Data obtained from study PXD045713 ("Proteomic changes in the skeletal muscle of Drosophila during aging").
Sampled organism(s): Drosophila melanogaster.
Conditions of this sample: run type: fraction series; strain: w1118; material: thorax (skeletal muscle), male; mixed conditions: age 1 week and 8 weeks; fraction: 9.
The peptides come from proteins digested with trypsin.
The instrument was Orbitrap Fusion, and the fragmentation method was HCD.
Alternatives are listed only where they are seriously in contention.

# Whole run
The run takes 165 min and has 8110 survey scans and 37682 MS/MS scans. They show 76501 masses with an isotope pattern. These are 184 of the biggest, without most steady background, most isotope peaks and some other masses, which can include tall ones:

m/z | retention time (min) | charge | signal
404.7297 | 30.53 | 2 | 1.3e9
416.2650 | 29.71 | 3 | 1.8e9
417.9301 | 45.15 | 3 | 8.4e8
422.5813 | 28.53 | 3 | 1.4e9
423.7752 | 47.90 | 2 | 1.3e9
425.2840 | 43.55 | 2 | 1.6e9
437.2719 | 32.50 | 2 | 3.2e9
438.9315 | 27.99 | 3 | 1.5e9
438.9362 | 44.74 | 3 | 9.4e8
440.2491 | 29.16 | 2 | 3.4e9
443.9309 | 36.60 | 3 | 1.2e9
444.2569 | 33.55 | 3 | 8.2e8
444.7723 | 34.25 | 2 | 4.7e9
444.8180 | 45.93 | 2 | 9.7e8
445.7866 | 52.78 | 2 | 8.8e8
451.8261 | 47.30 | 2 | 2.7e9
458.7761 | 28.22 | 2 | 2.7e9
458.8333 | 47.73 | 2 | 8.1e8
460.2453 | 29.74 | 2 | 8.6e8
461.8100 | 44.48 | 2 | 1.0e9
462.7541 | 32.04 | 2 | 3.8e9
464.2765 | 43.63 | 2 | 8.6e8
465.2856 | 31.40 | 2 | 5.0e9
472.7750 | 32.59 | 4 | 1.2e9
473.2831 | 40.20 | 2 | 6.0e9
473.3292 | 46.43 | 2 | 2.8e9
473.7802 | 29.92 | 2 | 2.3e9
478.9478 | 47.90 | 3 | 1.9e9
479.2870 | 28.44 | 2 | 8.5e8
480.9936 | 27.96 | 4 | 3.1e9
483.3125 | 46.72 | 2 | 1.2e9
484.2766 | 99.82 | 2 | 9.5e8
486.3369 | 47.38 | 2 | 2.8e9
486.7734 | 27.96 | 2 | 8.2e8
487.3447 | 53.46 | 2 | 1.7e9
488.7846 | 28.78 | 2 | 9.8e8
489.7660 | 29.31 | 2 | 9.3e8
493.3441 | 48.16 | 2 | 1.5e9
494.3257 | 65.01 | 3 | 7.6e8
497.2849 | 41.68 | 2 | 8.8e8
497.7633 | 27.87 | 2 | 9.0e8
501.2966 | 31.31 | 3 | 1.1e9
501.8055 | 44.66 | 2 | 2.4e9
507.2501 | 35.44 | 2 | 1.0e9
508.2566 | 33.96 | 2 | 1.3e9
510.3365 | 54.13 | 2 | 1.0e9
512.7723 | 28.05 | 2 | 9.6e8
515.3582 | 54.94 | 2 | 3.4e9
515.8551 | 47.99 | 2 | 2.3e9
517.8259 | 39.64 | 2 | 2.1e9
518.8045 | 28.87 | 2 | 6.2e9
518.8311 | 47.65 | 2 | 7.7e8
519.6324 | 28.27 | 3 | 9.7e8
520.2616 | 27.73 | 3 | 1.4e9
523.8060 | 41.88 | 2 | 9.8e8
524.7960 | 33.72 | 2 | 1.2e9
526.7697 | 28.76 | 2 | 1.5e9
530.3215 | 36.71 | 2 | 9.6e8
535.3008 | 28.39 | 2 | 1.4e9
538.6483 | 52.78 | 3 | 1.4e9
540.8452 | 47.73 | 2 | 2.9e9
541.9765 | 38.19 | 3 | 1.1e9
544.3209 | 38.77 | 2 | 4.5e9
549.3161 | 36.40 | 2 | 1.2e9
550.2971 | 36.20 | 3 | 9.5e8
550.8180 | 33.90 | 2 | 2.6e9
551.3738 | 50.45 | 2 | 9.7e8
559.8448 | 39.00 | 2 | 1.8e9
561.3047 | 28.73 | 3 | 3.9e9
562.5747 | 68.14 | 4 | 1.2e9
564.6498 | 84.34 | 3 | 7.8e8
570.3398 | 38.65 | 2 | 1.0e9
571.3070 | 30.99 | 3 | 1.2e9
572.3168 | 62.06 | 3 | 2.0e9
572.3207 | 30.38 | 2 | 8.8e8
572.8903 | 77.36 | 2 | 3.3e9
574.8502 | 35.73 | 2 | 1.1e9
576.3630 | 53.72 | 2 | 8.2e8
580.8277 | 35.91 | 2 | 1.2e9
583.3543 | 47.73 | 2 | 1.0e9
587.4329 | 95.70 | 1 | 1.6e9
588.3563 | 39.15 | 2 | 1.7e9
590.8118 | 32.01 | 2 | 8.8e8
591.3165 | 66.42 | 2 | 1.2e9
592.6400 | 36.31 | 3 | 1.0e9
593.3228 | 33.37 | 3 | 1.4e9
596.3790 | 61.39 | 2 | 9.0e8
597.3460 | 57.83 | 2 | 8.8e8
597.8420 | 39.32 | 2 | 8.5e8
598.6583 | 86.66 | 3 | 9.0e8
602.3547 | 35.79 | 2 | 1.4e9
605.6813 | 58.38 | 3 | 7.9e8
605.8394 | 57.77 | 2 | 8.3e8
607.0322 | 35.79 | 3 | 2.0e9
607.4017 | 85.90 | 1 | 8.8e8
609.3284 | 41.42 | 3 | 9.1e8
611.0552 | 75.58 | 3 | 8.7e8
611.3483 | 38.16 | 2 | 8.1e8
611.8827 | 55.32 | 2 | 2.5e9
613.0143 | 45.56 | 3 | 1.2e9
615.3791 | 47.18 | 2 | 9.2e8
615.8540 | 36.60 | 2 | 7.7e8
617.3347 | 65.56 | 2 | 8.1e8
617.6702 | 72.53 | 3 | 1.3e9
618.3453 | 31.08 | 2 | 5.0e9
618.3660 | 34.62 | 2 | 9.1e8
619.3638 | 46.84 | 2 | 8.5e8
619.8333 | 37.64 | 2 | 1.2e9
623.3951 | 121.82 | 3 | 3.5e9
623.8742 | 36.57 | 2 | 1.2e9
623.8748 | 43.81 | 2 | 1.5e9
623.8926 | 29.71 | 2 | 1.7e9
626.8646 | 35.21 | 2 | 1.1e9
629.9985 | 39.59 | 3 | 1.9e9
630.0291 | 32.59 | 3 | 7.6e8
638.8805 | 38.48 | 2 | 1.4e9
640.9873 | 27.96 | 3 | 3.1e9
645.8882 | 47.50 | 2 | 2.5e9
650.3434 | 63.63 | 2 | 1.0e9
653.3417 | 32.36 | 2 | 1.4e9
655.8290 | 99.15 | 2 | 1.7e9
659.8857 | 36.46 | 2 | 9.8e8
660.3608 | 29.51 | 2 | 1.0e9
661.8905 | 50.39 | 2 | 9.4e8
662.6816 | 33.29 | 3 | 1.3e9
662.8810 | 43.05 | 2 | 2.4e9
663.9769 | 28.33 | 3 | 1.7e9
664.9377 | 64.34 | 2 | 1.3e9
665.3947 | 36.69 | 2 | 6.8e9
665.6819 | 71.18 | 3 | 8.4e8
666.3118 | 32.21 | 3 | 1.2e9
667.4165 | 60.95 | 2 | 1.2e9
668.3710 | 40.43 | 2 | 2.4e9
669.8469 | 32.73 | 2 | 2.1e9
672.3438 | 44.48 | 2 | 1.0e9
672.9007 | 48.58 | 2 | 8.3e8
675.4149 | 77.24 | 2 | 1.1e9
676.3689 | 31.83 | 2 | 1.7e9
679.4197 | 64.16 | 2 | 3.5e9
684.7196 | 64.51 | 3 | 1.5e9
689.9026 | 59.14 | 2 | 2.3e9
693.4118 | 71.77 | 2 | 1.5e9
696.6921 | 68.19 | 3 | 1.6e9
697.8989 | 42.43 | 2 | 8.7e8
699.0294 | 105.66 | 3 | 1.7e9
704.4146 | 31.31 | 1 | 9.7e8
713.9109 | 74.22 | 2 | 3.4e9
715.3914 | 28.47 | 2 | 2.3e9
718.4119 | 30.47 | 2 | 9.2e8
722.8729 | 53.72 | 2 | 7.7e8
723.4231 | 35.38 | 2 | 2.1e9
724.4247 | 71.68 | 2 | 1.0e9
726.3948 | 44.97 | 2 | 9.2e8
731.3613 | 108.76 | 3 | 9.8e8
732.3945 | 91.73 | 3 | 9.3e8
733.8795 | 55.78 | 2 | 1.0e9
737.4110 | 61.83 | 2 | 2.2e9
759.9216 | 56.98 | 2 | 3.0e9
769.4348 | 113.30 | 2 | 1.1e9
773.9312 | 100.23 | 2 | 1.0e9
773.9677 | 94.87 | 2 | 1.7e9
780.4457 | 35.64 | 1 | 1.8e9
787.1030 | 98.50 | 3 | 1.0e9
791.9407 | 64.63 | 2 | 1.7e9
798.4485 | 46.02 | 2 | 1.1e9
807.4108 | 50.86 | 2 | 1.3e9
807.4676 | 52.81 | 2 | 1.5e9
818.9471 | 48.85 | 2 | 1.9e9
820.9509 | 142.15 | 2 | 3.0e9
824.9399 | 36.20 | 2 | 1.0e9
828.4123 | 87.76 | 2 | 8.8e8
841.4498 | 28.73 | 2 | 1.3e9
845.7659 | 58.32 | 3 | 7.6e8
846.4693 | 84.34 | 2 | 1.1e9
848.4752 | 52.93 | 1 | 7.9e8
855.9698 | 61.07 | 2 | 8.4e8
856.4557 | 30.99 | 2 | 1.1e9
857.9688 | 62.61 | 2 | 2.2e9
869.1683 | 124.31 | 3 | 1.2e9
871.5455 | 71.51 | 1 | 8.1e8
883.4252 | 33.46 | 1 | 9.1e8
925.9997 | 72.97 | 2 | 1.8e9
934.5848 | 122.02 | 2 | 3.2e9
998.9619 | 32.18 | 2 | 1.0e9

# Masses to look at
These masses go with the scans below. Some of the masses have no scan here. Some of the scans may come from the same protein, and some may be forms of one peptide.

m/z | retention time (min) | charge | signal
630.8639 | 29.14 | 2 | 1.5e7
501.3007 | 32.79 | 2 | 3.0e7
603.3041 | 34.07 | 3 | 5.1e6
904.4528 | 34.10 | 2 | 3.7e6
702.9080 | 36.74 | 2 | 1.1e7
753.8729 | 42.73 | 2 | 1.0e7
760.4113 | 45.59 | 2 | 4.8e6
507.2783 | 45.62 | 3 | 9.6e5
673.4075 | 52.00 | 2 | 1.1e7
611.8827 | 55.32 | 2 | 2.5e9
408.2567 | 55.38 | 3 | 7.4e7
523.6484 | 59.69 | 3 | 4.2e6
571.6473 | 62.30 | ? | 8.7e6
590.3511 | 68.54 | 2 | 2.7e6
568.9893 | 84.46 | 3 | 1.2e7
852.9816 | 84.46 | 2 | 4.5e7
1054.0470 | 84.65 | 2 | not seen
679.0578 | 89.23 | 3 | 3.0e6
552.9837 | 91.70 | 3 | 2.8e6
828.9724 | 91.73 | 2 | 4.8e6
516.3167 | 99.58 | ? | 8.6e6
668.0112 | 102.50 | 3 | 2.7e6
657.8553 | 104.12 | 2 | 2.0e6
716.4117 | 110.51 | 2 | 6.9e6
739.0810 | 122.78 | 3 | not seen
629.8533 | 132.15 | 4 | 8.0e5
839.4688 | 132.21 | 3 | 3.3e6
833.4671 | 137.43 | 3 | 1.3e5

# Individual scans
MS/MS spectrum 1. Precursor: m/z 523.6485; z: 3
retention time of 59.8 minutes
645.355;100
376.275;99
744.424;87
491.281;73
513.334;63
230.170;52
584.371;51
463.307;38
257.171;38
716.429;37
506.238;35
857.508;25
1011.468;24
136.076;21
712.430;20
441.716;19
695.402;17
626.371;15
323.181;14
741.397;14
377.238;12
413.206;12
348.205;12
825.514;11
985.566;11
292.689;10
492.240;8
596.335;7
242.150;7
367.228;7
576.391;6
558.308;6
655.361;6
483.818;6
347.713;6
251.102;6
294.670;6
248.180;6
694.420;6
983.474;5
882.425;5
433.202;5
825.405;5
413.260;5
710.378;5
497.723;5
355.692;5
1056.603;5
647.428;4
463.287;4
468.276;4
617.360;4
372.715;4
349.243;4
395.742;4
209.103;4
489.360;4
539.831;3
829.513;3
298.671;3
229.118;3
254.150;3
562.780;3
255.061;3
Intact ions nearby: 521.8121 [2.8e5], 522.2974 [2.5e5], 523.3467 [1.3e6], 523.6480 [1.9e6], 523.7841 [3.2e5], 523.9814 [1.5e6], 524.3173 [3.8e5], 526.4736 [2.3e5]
Ion assignments: b4 645.355, y1 376.275, b5 744.424, b2 491.281, y2 513.334, intact tag 230.170, y3 584.371, y2²⁺ 257.171, a5 716.429, b6 857.508, y4 712.430, y4-NH3 695.402, b1 377.238, y4-NH3²⁺ 348.205, y5 825.514, b7 985.566, y3²⁺ 292.689, int. LQ 242.150, y4-H2O 694.420, y5²⁺ 413.260, b8 1056.603, a2 463.287, a4 617.360, a1 349.243, int. AH 209.103, y8²⁺ 539.831, a6 829.513, int. PGV 254.150
Sequence: (tmt)-FNPGVLQAHK(tmt) (confidence 99%)

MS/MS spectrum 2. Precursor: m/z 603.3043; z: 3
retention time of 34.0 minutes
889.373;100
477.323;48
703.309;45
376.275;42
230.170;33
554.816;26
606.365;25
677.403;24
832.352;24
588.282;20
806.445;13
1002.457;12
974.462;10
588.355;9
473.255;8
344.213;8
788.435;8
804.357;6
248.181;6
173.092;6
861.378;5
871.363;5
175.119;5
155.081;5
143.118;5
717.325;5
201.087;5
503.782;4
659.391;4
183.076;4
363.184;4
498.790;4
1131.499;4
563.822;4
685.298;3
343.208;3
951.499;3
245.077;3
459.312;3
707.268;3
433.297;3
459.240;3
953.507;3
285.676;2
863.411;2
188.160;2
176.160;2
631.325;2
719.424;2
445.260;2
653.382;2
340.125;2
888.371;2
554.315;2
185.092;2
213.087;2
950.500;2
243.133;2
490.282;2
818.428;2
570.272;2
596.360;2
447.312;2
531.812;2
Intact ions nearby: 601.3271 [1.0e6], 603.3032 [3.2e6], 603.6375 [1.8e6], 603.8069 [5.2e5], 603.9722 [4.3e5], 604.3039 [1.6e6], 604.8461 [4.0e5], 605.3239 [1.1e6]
Ion assignments: b6 889.373, y2 477.323, b4 703.309, y1 376.275, intact tag 230.170, y3 606.365, y4 677.403, b5 832.352, b3 588.282, y5 806.445, b7 1002.457, a7 974.462, y3-H2O 588.355, b2 473.255, b1 344.213, y5-H2O 788.435, a5 804.357, int. EA-CO 173.092, a6 861.378, b6-H2O 871.363, int. EA 201.087, y4-H2O 659.391, int. EA-H2O 183.076, b8 1131.499, b4-H2O 685.298, int. ED 245.077, y2-H2O 459.312, a2 445.260, int. IE 243.133, b3-H2O 570.272
Sequence: (tmt)-NEDDEGIEAETK(tmt) (confidence 99%)

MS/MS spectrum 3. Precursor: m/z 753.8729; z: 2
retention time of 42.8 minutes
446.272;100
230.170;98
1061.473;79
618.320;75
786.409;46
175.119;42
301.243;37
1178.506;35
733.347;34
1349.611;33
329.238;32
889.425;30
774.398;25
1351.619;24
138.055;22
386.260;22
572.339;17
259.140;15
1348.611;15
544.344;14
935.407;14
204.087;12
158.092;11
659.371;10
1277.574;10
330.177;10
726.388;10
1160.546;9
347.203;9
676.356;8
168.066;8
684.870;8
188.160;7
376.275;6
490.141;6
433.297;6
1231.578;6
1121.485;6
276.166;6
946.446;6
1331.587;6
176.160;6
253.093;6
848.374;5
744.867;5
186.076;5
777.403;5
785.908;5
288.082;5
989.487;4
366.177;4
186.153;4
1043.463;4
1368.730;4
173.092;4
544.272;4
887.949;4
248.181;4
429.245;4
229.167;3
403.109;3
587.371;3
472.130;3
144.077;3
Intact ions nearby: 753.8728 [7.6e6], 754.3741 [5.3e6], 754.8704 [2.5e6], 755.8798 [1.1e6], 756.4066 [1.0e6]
Ion assignments: y4 446.272, intact tag 230.170, b8 1061.473, y6 618.320, y1 175.119, a1 301.243, y11 1178.506, y7 733.347, b1 329.238, b6 889.425, b5 774.398, b2 386.260, b3 572.339, y2-NH3 259.140, a3 544.344, y9 935.407, y1-NH3 158.092, b4 659.371, y3-NH3 330.177, b9 1160.546, y3 347.203, b10 1231.578, y10 1121.485, y2 276.166, b7 946.446, y8 848.374, parent-H2O²⁺ 744.867, int. DDG 288.082, b8-H2O 1043.463, int. AT 173.092, y5-NH3 544.272, y4-NH3 429.245, int. DDGD 403.109
Sequence: (tmt)-VGWSDDGDVATR (confidence 99%)

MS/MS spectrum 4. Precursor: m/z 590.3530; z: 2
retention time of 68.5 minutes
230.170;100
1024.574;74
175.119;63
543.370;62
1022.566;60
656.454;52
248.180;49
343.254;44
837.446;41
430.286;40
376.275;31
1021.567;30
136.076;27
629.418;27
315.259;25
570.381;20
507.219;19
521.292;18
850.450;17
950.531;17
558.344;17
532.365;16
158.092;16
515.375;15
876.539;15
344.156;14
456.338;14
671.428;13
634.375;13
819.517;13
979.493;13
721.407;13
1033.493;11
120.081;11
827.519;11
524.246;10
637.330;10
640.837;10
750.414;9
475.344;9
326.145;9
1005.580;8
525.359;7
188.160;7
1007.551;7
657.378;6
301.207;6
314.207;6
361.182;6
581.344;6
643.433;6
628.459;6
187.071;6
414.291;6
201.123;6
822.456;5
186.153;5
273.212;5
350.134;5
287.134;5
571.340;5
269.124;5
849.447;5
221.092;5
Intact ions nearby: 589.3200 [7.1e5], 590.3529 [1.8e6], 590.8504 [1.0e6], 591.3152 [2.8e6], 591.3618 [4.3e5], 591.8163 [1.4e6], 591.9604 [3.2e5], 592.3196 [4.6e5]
Ion assignments: intact tag 230.170, y1 175.119, b3 543.370, b4 656.454, b1 343.254, y7 837.446, b2 430.286, immonium Y 136.076, a1 315.259, y4-NH3 507.219, y1-NH3 158.092, a3 515.375, b6 876.539, y3-NH3 344.156, b5 819.517, y4 524.246, y5 637.330, y6 750.414, b7 1005.580, b3-H2O 525.359, int. SII 314.207, y3 361.182, parent-H2O²⁺ 581.344, a4 628.459, int. GE 187.071, int. SI 201.123, int. YGE 350.134, y2-NH3 287.134, int. YG 221.092
Sequence: (tmt)-LSIIYGER (confidence 99%)

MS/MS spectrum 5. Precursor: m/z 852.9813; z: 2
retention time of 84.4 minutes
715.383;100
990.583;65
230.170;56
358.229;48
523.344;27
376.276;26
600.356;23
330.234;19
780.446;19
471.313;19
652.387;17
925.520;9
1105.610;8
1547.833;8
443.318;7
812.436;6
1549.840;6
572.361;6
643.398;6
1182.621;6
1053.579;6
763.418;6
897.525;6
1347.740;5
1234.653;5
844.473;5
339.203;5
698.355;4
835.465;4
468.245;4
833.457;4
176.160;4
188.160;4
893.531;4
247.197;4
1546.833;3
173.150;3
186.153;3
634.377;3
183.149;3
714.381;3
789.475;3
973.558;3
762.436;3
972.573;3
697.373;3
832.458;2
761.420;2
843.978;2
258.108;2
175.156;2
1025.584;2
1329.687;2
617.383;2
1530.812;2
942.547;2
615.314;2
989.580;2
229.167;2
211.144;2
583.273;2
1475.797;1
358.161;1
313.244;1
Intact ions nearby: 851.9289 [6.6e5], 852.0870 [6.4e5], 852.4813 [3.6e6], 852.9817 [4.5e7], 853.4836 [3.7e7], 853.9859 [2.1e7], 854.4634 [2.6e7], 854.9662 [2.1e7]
Ion assignments: b4 715.383, y6 990.583, intact tag 230.170, b1 358.229, y2 523.344, y1 376.276, b3 600.356, a1 330.234, y4 780.446, b2 471.313, y3 652.387, b6 925.520, y7 1105.610, a2 443.318, b5 812.436, a3 572.361, b8 1182.621, b7 1053.579, y4-NH3 763.418, a6 897.525, y9 1347.740, y8 1234.653, parent-NH3²⁺ 844.473, int. PIQ 339.203, b4-NH3 698.355, int. PIQE 468.245, y5 893.531, y3-H2O 634.377, int. PI-CO 183.149, y6-NH3 973.558, y4-H2O 762.436, y6-H2O 972.573, b4-H2O 697.373, parent-H2O²⁺ 843.978, int. QE 258.108, a7 1025.584, b9 1329.687, int. PIQEF 615.314, int. PI 211.144, int. LED 358.161
Sequence: (tmt)-QLEDPIQEFK(tmt) (confidence 99%)

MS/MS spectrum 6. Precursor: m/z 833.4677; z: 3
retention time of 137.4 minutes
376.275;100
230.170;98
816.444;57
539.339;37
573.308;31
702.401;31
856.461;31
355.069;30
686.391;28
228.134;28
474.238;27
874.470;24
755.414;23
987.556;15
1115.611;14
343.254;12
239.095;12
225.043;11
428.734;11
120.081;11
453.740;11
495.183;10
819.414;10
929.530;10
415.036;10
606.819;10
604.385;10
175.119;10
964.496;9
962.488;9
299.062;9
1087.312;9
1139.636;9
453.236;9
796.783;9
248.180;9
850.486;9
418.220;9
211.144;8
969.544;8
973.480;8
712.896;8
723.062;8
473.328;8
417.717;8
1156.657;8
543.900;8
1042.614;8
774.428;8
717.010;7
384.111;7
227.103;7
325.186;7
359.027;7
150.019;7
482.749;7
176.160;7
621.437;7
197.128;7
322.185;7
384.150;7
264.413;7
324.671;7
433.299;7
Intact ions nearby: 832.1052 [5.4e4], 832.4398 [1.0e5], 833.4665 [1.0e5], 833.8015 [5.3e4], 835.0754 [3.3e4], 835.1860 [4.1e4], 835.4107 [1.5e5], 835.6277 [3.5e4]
Ion assignments: y1 376.275, intact tag 230.170, y4 816.444, y2 539.339, b3 573.308, y3 702.401, b6-H2O 856.461, b4 686.391, int. NL 228.134, b2 474.238, b6 874.470, b5-H2O 755.414, b7 987.556, b8 1115.611, y5 929.530, y7-NH3 1139.636, b7-H2O 969.544, y7 1156.657, y6 1042.614
Sequence: (tmt)-EDVISTLQNLNLINYYK(tmt) (confidence 99%)

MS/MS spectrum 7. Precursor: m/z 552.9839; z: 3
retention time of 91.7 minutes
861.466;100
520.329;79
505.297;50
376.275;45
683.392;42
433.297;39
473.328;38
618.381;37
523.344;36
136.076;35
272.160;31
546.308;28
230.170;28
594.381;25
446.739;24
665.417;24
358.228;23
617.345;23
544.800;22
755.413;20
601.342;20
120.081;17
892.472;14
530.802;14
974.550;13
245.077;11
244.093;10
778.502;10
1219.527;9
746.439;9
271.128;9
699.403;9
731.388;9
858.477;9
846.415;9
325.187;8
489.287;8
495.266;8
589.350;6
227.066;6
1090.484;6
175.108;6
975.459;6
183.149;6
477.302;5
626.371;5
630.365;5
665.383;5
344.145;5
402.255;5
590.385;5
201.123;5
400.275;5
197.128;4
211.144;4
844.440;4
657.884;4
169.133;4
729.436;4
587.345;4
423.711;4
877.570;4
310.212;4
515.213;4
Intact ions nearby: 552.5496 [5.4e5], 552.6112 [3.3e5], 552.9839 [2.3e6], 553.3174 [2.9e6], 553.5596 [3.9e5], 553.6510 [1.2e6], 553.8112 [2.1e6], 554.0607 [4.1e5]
Ion assignments: b5 861.466, y3 520.329, b2 505.297, y1 376.275, y4 683.392, y2 433.297, b3 618.381, immonium Y 136.076, intact tag 230.170, b1 358.228, immonium F 120.081, b6 974.550, int. QD 244.093, b4 746.439, a2 477.302, y4-H2O 665.383, a3 590.385, b5-NH3 844.440
Sequence: (tmt)-QFLQDLYSGK(tmt) (confidence 99%)

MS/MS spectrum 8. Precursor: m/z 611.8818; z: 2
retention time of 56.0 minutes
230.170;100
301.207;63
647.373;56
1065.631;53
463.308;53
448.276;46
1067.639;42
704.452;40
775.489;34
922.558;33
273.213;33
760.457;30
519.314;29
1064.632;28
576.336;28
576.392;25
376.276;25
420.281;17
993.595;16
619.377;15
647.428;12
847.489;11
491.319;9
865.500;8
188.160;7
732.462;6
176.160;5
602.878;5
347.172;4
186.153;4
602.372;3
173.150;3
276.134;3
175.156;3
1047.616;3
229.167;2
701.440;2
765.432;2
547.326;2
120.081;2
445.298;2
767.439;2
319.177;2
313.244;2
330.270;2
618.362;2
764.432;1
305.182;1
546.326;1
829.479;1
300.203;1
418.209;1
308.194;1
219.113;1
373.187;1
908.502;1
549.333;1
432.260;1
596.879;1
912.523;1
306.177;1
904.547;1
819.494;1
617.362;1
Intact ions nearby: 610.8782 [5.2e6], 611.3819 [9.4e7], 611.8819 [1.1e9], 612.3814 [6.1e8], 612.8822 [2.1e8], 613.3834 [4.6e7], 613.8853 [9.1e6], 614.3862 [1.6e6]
Ion assignments: intact tag 230.170, b1 301.207, b5 647.373, y2 463.308, b2 448.276, y5 704.452, y6 775.489, y7 922.558, a1 273.213, b6 760.457, b3 519.314, b4 576.336, y3 576.392, y1 376.276, a2 420.281, a5 619.377, y4 647.428, b7 847.489, a3 491.319, a6 732.462, parent-H2O²⁺ 602.878, int. FAGA 347.172, int. FAG 276.134, immonium F 120.081, y2-H2O 445.298, b7-H2O 829.479, int. FA 219.113, y7-H2O 904.547, a7 819.494
Sequence: (tmt)-AFAGAISK(tmt) (confidence 99%)

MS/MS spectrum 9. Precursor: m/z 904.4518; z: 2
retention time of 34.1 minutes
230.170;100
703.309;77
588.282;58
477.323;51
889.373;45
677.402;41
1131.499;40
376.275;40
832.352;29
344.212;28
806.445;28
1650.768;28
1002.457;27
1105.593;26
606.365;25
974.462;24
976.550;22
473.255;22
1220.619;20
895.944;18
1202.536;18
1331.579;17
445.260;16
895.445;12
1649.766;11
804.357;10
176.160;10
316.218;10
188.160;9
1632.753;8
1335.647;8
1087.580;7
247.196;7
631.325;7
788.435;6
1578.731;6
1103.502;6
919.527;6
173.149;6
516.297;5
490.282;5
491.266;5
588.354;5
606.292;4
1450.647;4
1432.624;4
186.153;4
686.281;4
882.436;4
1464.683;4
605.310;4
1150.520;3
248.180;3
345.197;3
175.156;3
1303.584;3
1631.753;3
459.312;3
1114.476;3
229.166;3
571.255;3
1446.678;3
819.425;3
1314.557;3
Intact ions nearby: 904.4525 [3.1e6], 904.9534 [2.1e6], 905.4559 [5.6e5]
Same neutral mass as scan 2, at another charge and at about the same time. Shared peaks include that scan's b6, b7, b8, y1, y2, y3, y4 and y5.
Ion assignments: intact tag 230.170, b4 703.309, b3 588.282, y2 477.323, b6 889.373, y4 677.402, b8 1131.499, y1 376.275, b5 832.352, b1 344.212, y5 806.445, b7 1002.457, y8 1105.593, y3 606.365, a7 974.462, y7 976.550, b2 473.255, y9 1220.619, parent-NH3²⁺ 895.944, b9 1202.536, b10 1331.579, a2 445.260, parent-H2O²⁺ 895.445, a5 804.357, a1 316.218, y10 1335.647, y8-H2O 1087.580, y5-H2O 788.435, a8 1103.502, y6 919.527, y3-H2O 588.354, b11 1432.624, b4-NH3 686.281, y11 1464.683, a10 1303.584, y2-H2O 459.312, b8-NH3 1114.476, b3-NH3 571.255, y11-H2O 1446.678, b10-NH3 1314.557
Sequence: (tmt)-NEDDEGIEAETK(tmt) (confidence 99%)

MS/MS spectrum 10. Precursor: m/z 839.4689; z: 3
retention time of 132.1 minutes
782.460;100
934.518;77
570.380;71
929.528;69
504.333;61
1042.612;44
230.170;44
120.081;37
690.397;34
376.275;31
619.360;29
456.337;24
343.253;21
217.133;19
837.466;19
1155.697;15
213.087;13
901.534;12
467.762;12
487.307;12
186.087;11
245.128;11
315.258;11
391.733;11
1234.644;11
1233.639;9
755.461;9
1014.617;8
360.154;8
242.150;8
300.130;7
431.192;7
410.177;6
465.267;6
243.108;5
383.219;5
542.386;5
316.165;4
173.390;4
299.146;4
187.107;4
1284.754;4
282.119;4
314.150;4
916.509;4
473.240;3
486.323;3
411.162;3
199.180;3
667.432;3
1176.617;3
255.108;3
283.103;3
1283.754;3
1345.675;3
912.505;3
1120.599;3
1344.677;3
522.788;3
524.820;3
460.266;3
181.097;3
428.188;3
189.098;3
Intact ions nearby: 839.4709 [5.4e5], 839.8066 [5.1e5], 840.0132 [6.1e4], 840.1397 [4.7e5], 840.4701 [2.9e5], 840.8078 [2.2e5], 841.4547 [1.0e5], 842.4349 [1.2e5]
Ion assignments: b5 782.460, y6 934.518, b3 570.380, b6 929.528, y2 504.333, b7 1042.612, intact tag 230.170, immonium F 120.081, y4 690.397, y1 376.275, y3 619.360, b2 456.337, b1 343.253, int. PF-CO 217.133, y5 837.466, b8 1155.697, int. PD 213.087, a6 901.534, y6²⁺ 467.762, y2-NH3 487.307, int. QG 186.087, int. PF 245.128, a1 315.258, y10 M+1 1234.644, y10 1233.639, a7 1014.617, int. PDF 360.154, int. LQ 242.150, int. QGGG 300.130, int. PFAD 431.192, int. QGG 243.108, a3 542.386, int. PFA 316.165, b9 M+1 1284.754, y6-H2O 916.509, int. PDFL 473.240, y2-H2O 486.323, b4 667.432, y9 1176.617, b9 1283.754, y11-NH3 M+1 1345.675, b6-NH3 912.505, y11-NH3 1344.677, y7-H2O²⁺ 522.788
Sequence: (tmt)-ILNPDFLLQGGGQPFADQK(tmt) (confidence 99%)

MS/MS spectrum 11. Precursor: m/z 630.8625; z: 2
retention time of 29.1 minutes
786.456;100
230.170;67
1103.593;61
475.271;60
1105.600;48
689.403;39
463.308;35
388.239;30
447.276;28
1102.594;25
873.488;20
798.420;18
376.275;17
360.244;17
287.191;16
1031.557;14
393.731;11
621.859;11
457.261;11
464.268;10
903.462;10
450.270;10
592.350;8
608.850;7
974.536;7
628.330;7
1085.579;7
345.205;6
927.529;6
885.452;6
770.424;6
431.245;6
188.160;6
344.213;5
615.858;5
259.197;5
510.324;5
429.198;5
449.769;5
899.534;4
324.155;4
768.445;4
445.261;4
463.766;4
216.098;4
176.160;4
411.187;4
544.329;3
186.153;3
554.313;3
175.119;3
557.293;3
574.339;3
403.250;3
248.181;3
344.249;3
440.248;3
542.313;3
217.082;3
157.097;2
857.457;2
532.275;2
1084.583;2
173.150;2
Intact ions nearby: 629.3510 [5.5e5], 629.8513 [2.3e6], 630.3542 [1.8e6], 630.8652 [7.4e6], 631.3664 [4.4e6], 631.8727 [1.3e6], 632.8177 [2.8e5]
Ion assignments: y5 786.456, intact tag 230.170, b3 475.271, y4 689.403, y2 463.308, b2 388.239, a3 447.276, y6 873.488, b6 798.420, y1 376.275, a2 360.244, b1 287.191, y5²⁺ 393.731, parent-H2O²⁺ 621.859, b3-H2O 457.261, y3 592.350, y7 974.536, y4²⁺ 345.205, b7 885.452, a6 770.424, a1 259.197, int. PPE 324.155, y5-H2O 768.445, int. SPPE 411.187, b4-H2O 554.313, y3-H2O 574.339, int. ES 217.082, a7 857.457
Sequence: (tmt)-GTSPPESK(tmt) (confidence 99%)

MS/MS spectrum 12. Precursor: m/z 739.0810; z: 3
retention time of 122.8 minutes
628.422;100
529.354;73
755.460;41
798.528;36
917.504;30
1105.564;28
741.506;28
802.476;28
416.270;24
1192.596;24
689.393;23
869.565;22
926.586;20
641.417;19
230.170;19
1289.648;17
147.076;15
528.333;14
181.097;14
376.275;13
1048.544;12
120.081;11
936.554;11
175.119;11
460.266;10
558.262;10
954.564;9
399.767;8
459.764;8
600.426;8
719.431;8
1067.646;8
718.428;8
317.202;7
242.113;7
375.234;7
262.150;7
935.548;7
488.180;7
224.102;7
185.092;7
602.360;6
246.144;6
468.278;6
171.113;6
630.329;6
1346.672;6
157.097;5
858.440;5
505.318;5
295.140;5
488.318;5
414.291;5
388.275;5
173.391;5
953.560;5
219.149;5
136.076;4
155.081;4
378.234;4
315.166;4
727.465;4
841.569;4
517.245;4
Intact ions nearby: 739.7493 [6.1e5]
Ion assignments: b4 628.422, b3 529.354, b6 798.528, y8 917.504, y10 1105.564, b5 741.506, y7 802.476, b2 416.270, y11 1192.596, y6 689.393, b7 869.565, b8 926.586, intact tag 230.170, y12 1289.648, y9 1048.544, y1 175.119, a4 600.426, b1 317.202, int. GPS 242.113, y3 375.234, y2 262.150, int. PSGMD 488.180, int. GPS-H2O 224.102, int. PS 185.092, y5 602.360, int. IG 171.113, y13 1346.672, int. PS-CO 157.097, y4 488.318, a2 388.275, int. GP 155.081, int. LSN 315.166, a7 841.569
Sequence: (tmt)-SVLVIGAGPSGMDLSNIISR (confidence 99%)
Probable second peptide in the scan: (tmt)-GDDLLDTLTAAIDDPDNGR [z=3] - b3 517.245, y5 558.262, b4 630.329, b6 858.440

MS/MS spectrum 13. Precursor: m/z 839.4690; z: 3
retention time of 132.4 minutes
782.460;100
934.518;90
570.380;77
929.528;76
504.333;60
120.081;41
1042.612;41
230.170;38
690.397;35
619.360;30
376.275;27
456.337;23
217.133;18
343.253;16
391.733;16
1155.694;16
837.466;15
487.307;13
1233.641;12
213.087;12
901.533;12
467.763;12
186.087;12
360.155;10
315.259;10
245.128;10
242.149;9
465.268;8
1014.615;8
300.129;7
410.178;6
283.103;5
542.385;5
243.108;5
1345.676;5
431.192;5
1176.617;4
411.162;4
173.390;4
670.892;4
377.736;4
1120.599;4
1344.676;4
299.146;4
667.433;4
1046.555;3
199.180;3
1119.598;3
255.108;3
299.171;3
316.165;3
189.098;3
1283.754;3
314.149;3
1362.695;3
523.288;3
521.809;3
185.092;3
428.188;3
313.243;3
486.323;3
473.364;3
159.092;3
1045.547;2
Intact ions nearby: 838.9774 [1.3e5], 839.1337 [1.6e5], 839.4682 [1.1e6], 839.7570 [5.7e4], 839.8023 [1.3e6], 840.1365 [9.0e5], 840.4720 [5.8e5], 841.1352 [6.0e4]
The same precursor as scan 10 and at about the same time. Shared peaks include scan 10's y2, y3, y4, y5, y6, y6²⁺, y9 and y10.
Ion assignments: b5 782.460, y6 934.518, b3 570.380, b6 929.528, y2 504.333, immonium F 120.081, b7 1042.612, intact tag 230.170, y4 690.397, y3 619.360, y1 376.275, b2 456.337, int. PF-CO 217.133, b1 343.253, b8 1155.694, y5 837.466, y2-NH3 487.307, y10 1233.641, int. PD 213.087, a6 901.533, y6²⁺ 467.763, int. QG 186.087, int. PDF 360.155, a1 315.259, int. PF 245.128, int. LQ 242.149, a7 1014.615, int. QGGG 300.129, a3 542.385, int. QGG 243.108, y11-NH3 M+1 1345.676, int. PFAD 431.192, y9 1176.617, y8 M+1 1120.599, y11-NH3 1344.676, b4 667.433, y8 1119.598, int. LQG 299.171, int. PFA 316.165, b9 1283.754, int. PD-CO 185.092, y2-H2O 486.323, y7-NH3 1045.547
Sequence: (tmt)-ILNPDFLLQGGGQPFADQK(tmt) (confidence 99%)

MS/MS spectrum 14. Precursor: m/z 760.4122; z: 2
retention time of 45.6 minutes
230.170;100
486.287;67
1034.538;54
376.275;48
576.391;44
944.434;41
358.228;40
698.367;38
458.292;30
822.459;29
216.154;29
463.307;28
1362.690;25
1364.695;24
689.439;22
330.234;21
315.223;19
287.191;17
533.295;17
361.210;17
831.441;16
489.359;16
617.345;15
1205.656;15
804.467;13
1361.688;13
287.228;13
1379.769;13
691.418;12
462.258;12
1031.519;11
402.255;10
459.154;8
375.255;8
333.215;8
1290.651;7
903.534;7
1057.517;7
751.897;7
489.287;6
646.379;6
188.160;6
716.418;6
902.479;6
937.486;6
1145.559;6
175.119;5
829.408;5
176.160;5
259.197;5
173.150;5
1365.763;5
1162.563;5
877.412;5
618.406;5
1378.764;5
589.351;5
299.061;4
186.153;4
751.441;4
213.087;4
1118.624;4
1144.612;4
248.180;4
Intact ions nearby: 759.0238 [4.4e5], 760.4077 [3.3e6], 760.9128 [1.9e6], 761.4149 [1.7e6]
Ion assignments: intact tag 230.170, b3 486.287, y7 1034.538, y1 376.275, y3 576.391, b7 944.434, b2 358.228, b5 698.367, a3 458.292, y5 822.459, y2 463.307, a2 330.234, b1 287.191, y4 691.418, int. PDMD 459.154, b8 1057.517, parent-NH3²⁺ 751.897, y6 937.486, b6 829.408, a1 259.197, int. PD 213.087
Sequence: (tmt)-GAQPDMDLSK(tmt) (confidence 99%)

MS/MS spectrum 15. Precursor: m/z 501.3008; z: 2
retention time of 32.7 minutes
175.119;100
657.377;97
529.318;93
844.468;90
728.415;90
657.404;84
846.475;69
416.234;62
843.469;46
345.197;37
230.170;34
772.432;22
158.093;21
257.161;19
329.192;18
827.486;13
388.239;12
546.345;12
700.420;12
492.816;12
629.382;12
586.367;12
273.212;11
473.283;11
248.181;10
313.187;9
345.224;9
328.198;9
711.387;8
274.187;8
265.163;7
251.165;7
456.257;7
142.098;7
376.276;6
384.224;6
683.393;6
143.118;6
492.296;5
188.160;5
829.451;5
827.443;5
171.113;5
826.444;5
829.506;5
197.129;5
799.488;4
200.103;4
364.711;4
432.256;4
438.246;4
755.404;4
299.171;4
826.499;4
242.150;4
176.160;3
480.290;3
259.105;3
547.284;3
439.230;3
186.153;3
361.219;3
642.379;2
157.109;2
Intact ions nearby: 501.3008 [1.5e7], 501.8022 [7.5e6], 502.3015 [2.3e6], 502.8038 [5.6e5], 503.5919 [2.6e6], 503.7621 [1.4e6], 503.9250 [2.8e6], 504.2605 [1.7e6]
Ion assignments: y1 175.119, b4 657.377, b3 529.318, b5 728.415, y6 657.404, b2 416.234, b1 345.197, intact tag 230.170, y1-NH3 158.093, y2-NH3 257.161, b6 827.486, a2 388.239, a5 700.420, a4 629.382, y5 586.367, y4 473.283, int. AIQ 313.187, y3 345.224, y3-NH3 328.198, b5-NH3 711.387, y2 274.187, y4-NH3 456.257, int. AIQA 384.224, int. AV-CO 143.118, parent-H2O²⁺ 492.296, int. AV 171.113, a6 799.488, int. QA 200.103, int. QAV 299.171, int. IQ 242.150, y1-H2O 157.109
Sequence: (tmt)-DAIQAVR (confidence 99%)

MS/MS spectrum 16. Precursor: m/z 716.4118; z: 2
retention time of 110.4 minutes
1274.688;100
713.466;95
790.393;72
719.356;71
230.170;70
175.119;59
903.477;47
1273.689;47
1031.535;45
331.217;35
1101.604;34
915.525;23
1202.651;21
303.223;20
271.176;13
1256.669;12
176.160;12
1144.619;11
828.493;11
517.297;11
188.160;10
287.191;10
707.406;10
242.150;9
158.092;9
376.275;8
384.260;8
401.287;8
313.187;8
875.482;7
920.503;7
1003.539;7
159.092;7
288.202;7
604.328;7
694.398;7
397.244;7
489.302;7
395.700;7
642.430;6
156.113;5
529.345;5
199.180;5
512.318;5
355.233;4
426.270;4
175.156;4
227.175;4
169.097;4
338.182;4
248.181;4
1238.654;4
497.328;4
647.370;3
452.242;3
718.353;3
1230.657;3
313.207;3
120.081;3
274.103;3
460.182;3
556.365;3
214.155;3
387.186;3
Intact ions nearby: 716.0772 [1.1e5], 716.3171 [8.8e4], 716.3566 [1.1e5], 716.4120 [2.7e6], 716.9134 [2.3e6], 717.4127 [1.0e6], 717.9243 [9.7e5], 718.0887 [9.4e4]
Ion assignments: y6 713.466, b5 790.393, b4 719.356, intact tag 230.170, y1 175.119, b6 903.477, b7 1031.535, b1 331.217, y9 1101.604, y8 915.525, a1 303.223, y2-NH3 271.176, b8 1144.619, y7 828.493, b2 517.297, parent-H2O²⁺ 707.406, int. LQ 242.150, y1-NH3 158.092, y3-NH3 384.260, y3 401.287, int. ALQ 313.187, a6 875.482, a7 1003.539, immonium W 159.092, y2 288.202, b3 604.328, a2 489.302, y5 642.430, y4 529.345, int. LL-CO 199.180, y4-NH3 512.318, int. LQL 355.233, int. ALQL 426.270, int. LL 227.175, y5-NH3²⁺ 313.207, int. SDA 274.103, int. WSDA 460.182, int. LQ-CO 214.155, int. SDAL 387.186
Sequence: (tmt)-TWSDALQLLR (confidence 99%)

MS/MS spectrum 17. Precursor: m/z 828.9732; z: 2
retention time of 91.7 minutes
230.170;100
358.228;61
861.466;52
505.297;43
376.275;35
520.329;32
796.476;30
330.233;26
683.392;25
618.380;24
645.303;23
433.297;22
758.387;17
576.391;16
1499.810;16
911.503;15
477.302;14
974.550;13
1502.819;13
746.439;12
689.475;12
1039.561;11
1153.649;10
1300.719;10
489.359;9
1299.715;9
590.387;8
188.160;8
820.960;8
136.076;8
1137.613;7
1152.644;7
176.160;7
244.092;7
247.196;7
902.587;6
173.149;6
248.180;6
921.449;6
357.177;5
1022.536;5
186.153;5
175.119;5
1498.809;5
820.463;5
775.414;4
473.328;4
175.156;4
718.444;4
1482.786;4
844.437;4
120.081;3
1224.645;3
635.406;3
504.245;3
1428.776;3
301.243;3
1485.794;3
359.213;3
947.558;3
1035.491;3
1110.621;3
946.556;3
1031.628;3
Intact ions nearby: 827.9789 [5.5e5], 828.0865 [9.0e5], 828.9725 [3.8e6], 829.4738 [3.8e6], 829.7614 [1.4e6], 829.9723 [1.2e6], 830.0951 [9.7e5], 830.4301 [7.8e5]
Same neutral mass as scan 7, in a different charge state and at about the same time. Recurring here: that scan's b3, b4, b5, b6, y1, y2, y3 and y4.
Ion assignments: intact tag 230.170, b1 358.228, b5 861.466, b2 505.297, y1 376.275, y3 520.329, y5 796.476, a1 330.233, y4 683.392, b3 618.380, y2 433.297, y6 911.503, a2 477.302, b6 974.550, b4 746.439, y7 1039.561, y8 M+1 1153.649, y9 M+1 1300.719, y9 1299.715, a3 590.387, parent-NH3²⁺ M+1 820.960, immonium Y 136.076, b7 1137.613, y8 1152.644, int. QD 244.092, int. LQD 357.177, y7-NH3 1022.536, parent-NH3²⁺ 820.463, a4 718.444, b5-NH3 844.437, immonium F 120.081, b8 1224.645, int. FLQD 504.245, a6 M+1 947.558, a6 946.556
Sequence: (tmt)-QFLQDLYSGK(tmt) (confidence 99%)

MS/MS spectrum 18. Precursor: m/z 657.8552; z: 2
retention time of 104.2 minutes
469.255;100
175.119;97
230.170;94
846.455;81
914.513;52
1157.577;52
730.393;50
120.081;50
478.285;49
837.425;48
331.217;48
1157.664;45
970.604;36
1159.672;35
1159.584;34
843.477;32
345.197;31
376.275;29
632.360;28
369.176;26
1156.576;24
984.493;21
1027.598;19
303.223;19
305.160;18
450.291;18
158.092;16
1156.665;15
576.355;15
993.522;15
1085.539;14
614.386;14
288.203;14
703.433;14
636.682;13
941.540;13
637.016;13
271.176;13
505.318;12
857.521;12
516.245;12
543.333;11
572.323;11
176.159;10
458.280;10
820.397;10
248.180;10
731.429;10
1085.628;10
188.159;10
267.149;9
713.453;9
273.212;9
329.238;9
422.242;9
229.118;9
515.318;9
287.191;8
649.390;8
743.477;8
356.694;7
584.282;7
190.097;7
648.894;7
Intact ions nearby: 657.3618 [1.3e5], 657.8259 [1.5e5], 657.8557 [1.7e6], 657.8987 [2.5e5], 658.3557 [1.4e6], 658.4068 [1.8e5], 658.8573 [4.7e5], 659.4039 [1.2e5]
Ion assignments: y3 469.255, y1 175.119, intact tag 230.170, b6 846.455, immonium F 120.081, b2 478.285, y7 837.425, b1 331.217, b4 632.360, int. PGVD 369.176, y8 984.493, a1 303.223, y2-NH3 305.160, a2 450.291, y1-NH3 158.092, b7 993.522, a5 703.433, int. PGVDF 516.245, y7-NH3 820.397, b5 731.429, y4 584.282
Sequence: (tmt)-TFPGVDFFR (confidence 99%)
Probable second peptide in the scan: (tmt)-DLNSALALLR [z=2] - y2 288.203, b2 458.280, b3 572.323, b5 730.393, y7 743.477, b6 843.477, y8 857.521, b7 914.513, y9 970.604, b8 1027.598

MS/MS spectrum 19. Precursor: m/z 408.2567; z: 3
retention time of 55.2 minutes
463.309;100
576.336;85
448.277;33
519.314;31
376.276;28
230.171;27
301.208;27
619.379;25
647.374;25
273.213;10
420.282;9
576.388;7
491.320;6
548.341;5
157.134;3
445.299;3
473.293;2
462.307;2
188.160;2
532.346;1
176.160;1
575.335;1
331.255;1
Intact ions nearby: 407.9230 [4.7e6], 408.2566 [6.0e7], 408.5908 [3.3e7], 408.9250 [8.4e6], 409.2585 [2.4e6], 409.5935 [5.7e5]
Same neutral mass as scan 8, at another charge. Recurring here: scan 8's b1, b2, b3, b4, b5, y1, y2 and y3.
Ion assignments: y2 463.309, b4 576.336, b2 448.277, b3 519.314, y1 376.276, intact tag 230.171, b1 301.208, a5 619.379, b5 647.374, a1 273.213, a2 420.282, y3 576.388, a3 491.320, a4 548.341, y2-H2O 445.299
Sequence: (tmt)-AFAGAISK(tmt) (confidence 99%)

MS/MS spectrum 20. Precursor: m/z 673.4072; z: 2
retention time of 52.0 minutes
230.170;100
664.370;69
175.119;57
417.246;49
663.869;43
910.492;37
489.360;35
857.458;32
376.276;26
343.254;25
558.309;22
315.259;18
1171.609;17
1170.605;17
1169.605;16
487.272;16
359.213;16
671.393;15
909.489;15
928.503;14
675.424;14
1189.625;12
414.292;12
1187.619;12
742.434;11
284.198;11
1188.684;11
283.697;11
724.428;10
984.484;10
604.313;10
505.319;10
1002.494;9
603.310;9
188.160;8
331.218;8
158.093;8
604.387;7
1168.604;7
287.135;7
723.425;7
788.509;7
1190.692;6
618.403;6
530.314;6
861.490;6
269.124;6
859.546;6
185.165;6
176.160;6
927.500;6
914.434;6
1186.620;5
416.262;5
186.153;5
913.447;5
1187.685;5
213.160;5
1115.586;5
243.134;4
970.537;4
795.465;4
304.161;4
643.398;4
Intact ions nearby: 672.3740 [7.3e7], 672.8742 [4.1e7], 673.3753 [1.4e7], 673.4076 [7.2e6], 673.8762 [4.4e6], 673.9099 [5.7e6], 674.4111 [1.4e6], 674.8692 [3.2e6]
Ion assignments: intact tag 230.170, y2 489.360, b6 857.458, y1 376.276, b3 558.309, b2 487.272, b1 359.213, b4 671.393, y4 675.424, b5 742.434, a1 331.218, y3 604.387, y5 788.509, a3 530.314, y6 859.546, b7 970.537, a4 643.398
Sequence: (tmt)-EQAIADIK(tmt) (confidence 99%)

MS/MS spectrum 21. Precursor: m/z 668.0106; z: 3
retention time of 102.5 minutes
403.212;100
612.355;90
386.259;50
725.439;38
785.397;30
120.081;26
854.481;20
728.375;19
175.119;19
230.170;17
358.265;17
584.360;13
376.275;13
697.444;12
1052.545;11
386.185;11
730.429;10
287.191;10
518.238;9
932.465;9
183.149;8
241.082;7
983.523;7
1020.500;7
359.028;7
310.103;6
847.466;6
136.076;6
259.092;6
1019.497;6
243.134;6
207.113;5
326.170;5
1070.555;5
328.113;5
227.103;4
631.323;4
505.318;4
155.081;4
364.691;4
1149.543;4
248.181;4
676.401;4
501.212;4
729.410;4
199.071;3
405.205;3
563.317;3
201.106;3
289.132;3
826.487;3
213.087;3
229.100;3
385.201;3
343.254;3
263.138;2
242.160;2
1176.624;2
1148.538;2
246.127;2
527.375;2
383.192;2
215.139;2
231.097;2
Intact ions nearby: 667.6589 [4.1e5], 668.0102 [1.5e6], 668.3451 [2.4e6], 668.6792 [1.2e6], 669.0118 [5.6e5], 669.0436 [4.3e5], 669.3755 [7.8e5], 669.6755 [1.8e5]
Ion assignments: y3 403.212, b4 612.355, b2 386.259, b5 725.439, y7 785.397, immonium F 120.081, b6 854.481, y6 728.375, y1 175.119, intact tag 230.170, a2 358.265, a4 584.360, a5 697.444, b8-H2O 1052.545, y3-NH3 386.185, b1 287.191, y4 518.238, y8 932.465, int. EE-H2O 241.082, b7 983.523, y9 M+1 1020.500, int. EE 259.092, y9 1019.497, int. EI 243.134, int. VPE 326.170, b8 1070.555, int. PE 227.103, y5 631.323, int. GP 155.081, y6²⁺ 364.691, y4-NH3 501.212, int. PM-CO 201.106, y2-NH3 289.132, a6 826.487, int. DP 213.087, int. PM 229.100, y3-H2O 385.201, y10 1148.538, int. GPID 383.192, int. EI-CO 215.139, int. EE-CO 231.097
Sequence: (tmt)-GVPEIEESFGPIDPMR (confidence 99%)

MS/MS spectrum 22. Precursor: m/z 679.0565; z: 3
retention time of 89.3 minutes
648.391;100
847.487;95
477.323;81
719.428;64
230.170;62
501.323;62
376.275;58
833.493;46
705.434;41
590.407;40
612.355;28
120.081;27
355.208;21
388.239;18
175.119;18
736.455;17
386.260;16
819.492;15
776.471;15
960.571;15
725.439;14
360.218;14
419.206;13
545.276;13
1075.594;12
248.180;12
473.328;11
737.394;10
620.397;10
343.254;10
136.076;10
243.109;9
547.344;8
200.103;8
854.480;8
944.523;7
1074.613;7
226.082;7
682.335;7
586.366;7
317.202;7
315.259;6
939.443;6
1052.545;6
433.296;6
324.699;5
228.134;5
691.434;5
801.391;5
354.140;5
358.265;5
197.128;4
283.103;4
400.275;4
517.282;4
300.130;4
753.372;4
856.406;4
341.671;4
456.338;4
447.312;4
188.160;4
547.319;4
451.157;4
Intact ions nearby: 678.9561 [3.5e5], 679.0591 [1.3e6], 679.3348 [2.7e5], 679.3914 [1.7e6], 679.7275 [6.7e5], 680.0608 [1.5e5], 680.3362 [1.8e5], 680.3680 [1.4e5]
Ion assignments: b4 648.391, b6 847.487, y2 477.323, b5 719.428, intact tag 230.170, b3 501.323, y1 376.275, y6 833.493, y4 705.434, y3 590.407, immonium F 120.081, b2 388.239, a6 819.492, y5 776.471, b7 960.571, y8 1075.594, a3 473.328, a4 620.397, int. NQ 243.109, int. AQ 200.103, y7-NH3 944.523, b8 1074.613, b1 317.202, int. IN 228.134, a5 691.434, y1-H2O 358.265, int. NQG 300.130
Sequence: (tmt)-SALFAQINQGADITK(tmt) (confidence 99%)

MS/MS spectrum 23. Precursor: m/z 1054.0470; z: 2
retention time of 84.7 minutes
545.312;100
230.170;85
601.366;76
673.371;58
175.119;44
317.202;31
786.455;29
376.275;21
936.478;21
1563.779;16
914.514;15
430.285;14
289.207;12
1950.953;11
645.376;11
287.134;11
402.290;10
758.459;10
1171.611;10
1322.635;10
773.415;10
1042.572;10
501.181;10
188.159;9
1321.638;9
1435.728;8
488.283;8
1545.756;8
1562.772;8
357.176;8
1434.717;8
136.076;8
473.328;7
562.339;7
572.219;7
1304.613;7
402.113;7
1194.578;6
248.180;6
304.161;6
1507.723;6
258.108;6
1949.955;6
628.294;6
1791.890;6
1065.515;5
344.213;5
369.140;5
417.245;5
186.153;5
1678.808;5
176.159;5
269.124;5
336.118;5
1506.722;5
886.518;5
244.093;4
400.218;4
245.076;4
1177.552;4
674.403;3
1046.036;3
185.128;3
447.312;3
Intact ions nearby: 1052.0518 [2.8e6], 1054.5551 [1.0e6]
Ion assignments: b3 545.312, intact tag 230.170, y5 601.366, b4 673.371, y1 175.119, b1 317.202, b5 786.455, y8 936.478, b6 914.514, b2 430.285, a1 289.207, a4 645.376, y2-NH3 287.134, a2 402.290, a5 758.459, b8 1171.611, y11 M+1 1322.635, y7 773.415, b7 1042.572, y11 1321.638, y12 M+1 1435.728, y4 488.283, y13-NH3 1545.756, y13 1562.772, int. LDQ 357.176, y12 1434.717, immonium Y 136.076, y11-NH3 1304.613, y2 304.161, b11 M+1 1507.723, int. QE 258.108, y9 1065.515, y3 417.245, int. YGD 336.118, b11 1506.722, a6 886.518, int. DQ 244.093, y3-NH3 400.218, int. LA 185.128
Sequence: (tmt)-SLDQIQQEYGDLAIER (confidence 99%)

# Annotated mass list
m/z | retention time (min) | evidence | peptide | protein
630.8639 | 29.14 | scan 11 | (tmt)-GTSPPESK(tmt) | ERp44
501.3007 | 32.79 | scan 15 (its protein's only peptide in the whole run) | (tmt)-DAIQAVR | Srp68 (rests on one peptide)
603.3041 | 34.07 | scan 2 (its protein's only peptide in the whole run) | (tmt)-NEDDEGIEAETK(tmt) | EG:63B12.7 (rests on one peptide)
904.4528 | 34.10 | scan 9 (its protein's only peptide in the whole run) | (tmt)-NEDDEGIEAETK(tmt) | EG:63B12.7 (rests on one peptide)
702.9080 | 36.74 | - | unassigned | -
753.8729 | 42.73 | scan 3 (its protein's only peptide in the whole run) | (tmt)-VGWSDDGDVATR | Uncharacterized protein, isoform B (Q0KI25) (rests on one peptide)
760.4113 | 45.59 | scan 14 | (tmt)-GAQPDMDLSK(tmt) | gfzf
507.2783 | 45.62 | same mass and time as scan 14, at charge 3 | (tmt)-GAQPDMDLSK(tmt) | gfzf
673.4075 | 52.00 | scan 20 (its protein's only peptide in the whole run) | (tmt)-EQAIADIK(tmt) | RNA helicase (Q7K4L8) (rests on one peptide)
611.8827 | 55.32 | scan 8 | (tmt)-AFAGAISK(tmt) | UQCR-Q
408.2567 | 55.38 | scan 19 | (tmt)-AFAGAISK(tmt) | UQCR-Q
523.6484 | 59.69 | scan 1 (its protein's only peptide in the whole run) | (tmt)-FNPGVLQAHK(tmt) | Fuca (rests on one peptide)
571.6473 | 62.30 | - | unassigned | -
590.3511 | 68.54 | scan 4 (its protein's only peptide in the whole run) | (tmt)-LSIIYGER | Acox3 (rests on one peptide)
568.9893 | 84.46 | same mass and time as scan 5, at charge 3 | (tmt)-QLEDPIQEFK(tmt) | ERp44
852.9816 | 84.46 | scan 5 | (tmt)-QLEDPIQEFK(tmt) | ERp44
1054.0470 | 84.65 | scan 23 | (tmt)-SLDQIQQEYGDLAIER | gfzf
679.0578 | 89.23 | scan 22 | (tmt)-SALFAQINQGADITK(tmt) | capt
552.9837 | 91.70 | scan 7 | (tmt)-QFLQDLYSGK(tmt) | ERp44
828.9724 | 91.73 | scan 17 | (tmt)-QFLQDLYSGK(tmt) | ERp44
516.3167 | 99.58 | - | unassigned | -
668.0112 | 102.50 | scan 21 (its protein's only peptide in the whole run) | (tmt)-GVPEIEESFGPIDPMR | Jhbp11 (rests on one peptide)
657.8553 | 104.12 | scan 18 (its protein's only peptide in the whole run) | (tmt)-TFPGVDFFR | TBC1D5 (rests on one peptide)
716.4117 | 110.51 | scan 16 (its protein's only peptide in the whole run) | (tmt)-TWSDALQLLR | Arc2 (rests on one peptide)
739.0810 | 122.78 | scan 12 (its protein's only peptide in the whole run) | (tmt)-SVLVIGAGPSGMDLSNIISR | Fmo1 (rests on one peptide)
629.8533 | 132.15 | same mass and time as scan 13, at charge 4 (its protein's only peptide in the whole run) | (tmt)-ILNPDFLLQGGGQPFADQK(tmt) | Mnn1 (rests on one peptide)
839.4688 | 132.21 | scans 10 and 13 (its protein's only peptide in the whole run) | (tmt)-ILNPDFLLQGGGQPFADQK(tmt) | Mnn1 (rests on one peptide)
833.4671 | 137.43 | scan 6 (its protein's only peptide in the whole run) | (tmt)-EDVISTLQNLNLINYYK(tmt) | Tip60 (rests on one peptide)

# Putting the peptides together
- Scans 5, 7, 11 and 17: 3 peptides of Endoplasmic reticulum protein 44, isoform A (ERp44, Q95TL8). These scans cover residues 143-152, 353-362 and 386-393 of its 412 residues.
- Scans 14 and 23: 2 peptides of GST-containing FLYWCH zinc-finger protein (gfzf, Q6NP69). These scans cover residues 584-593 and 697-712 of its 1045 residues.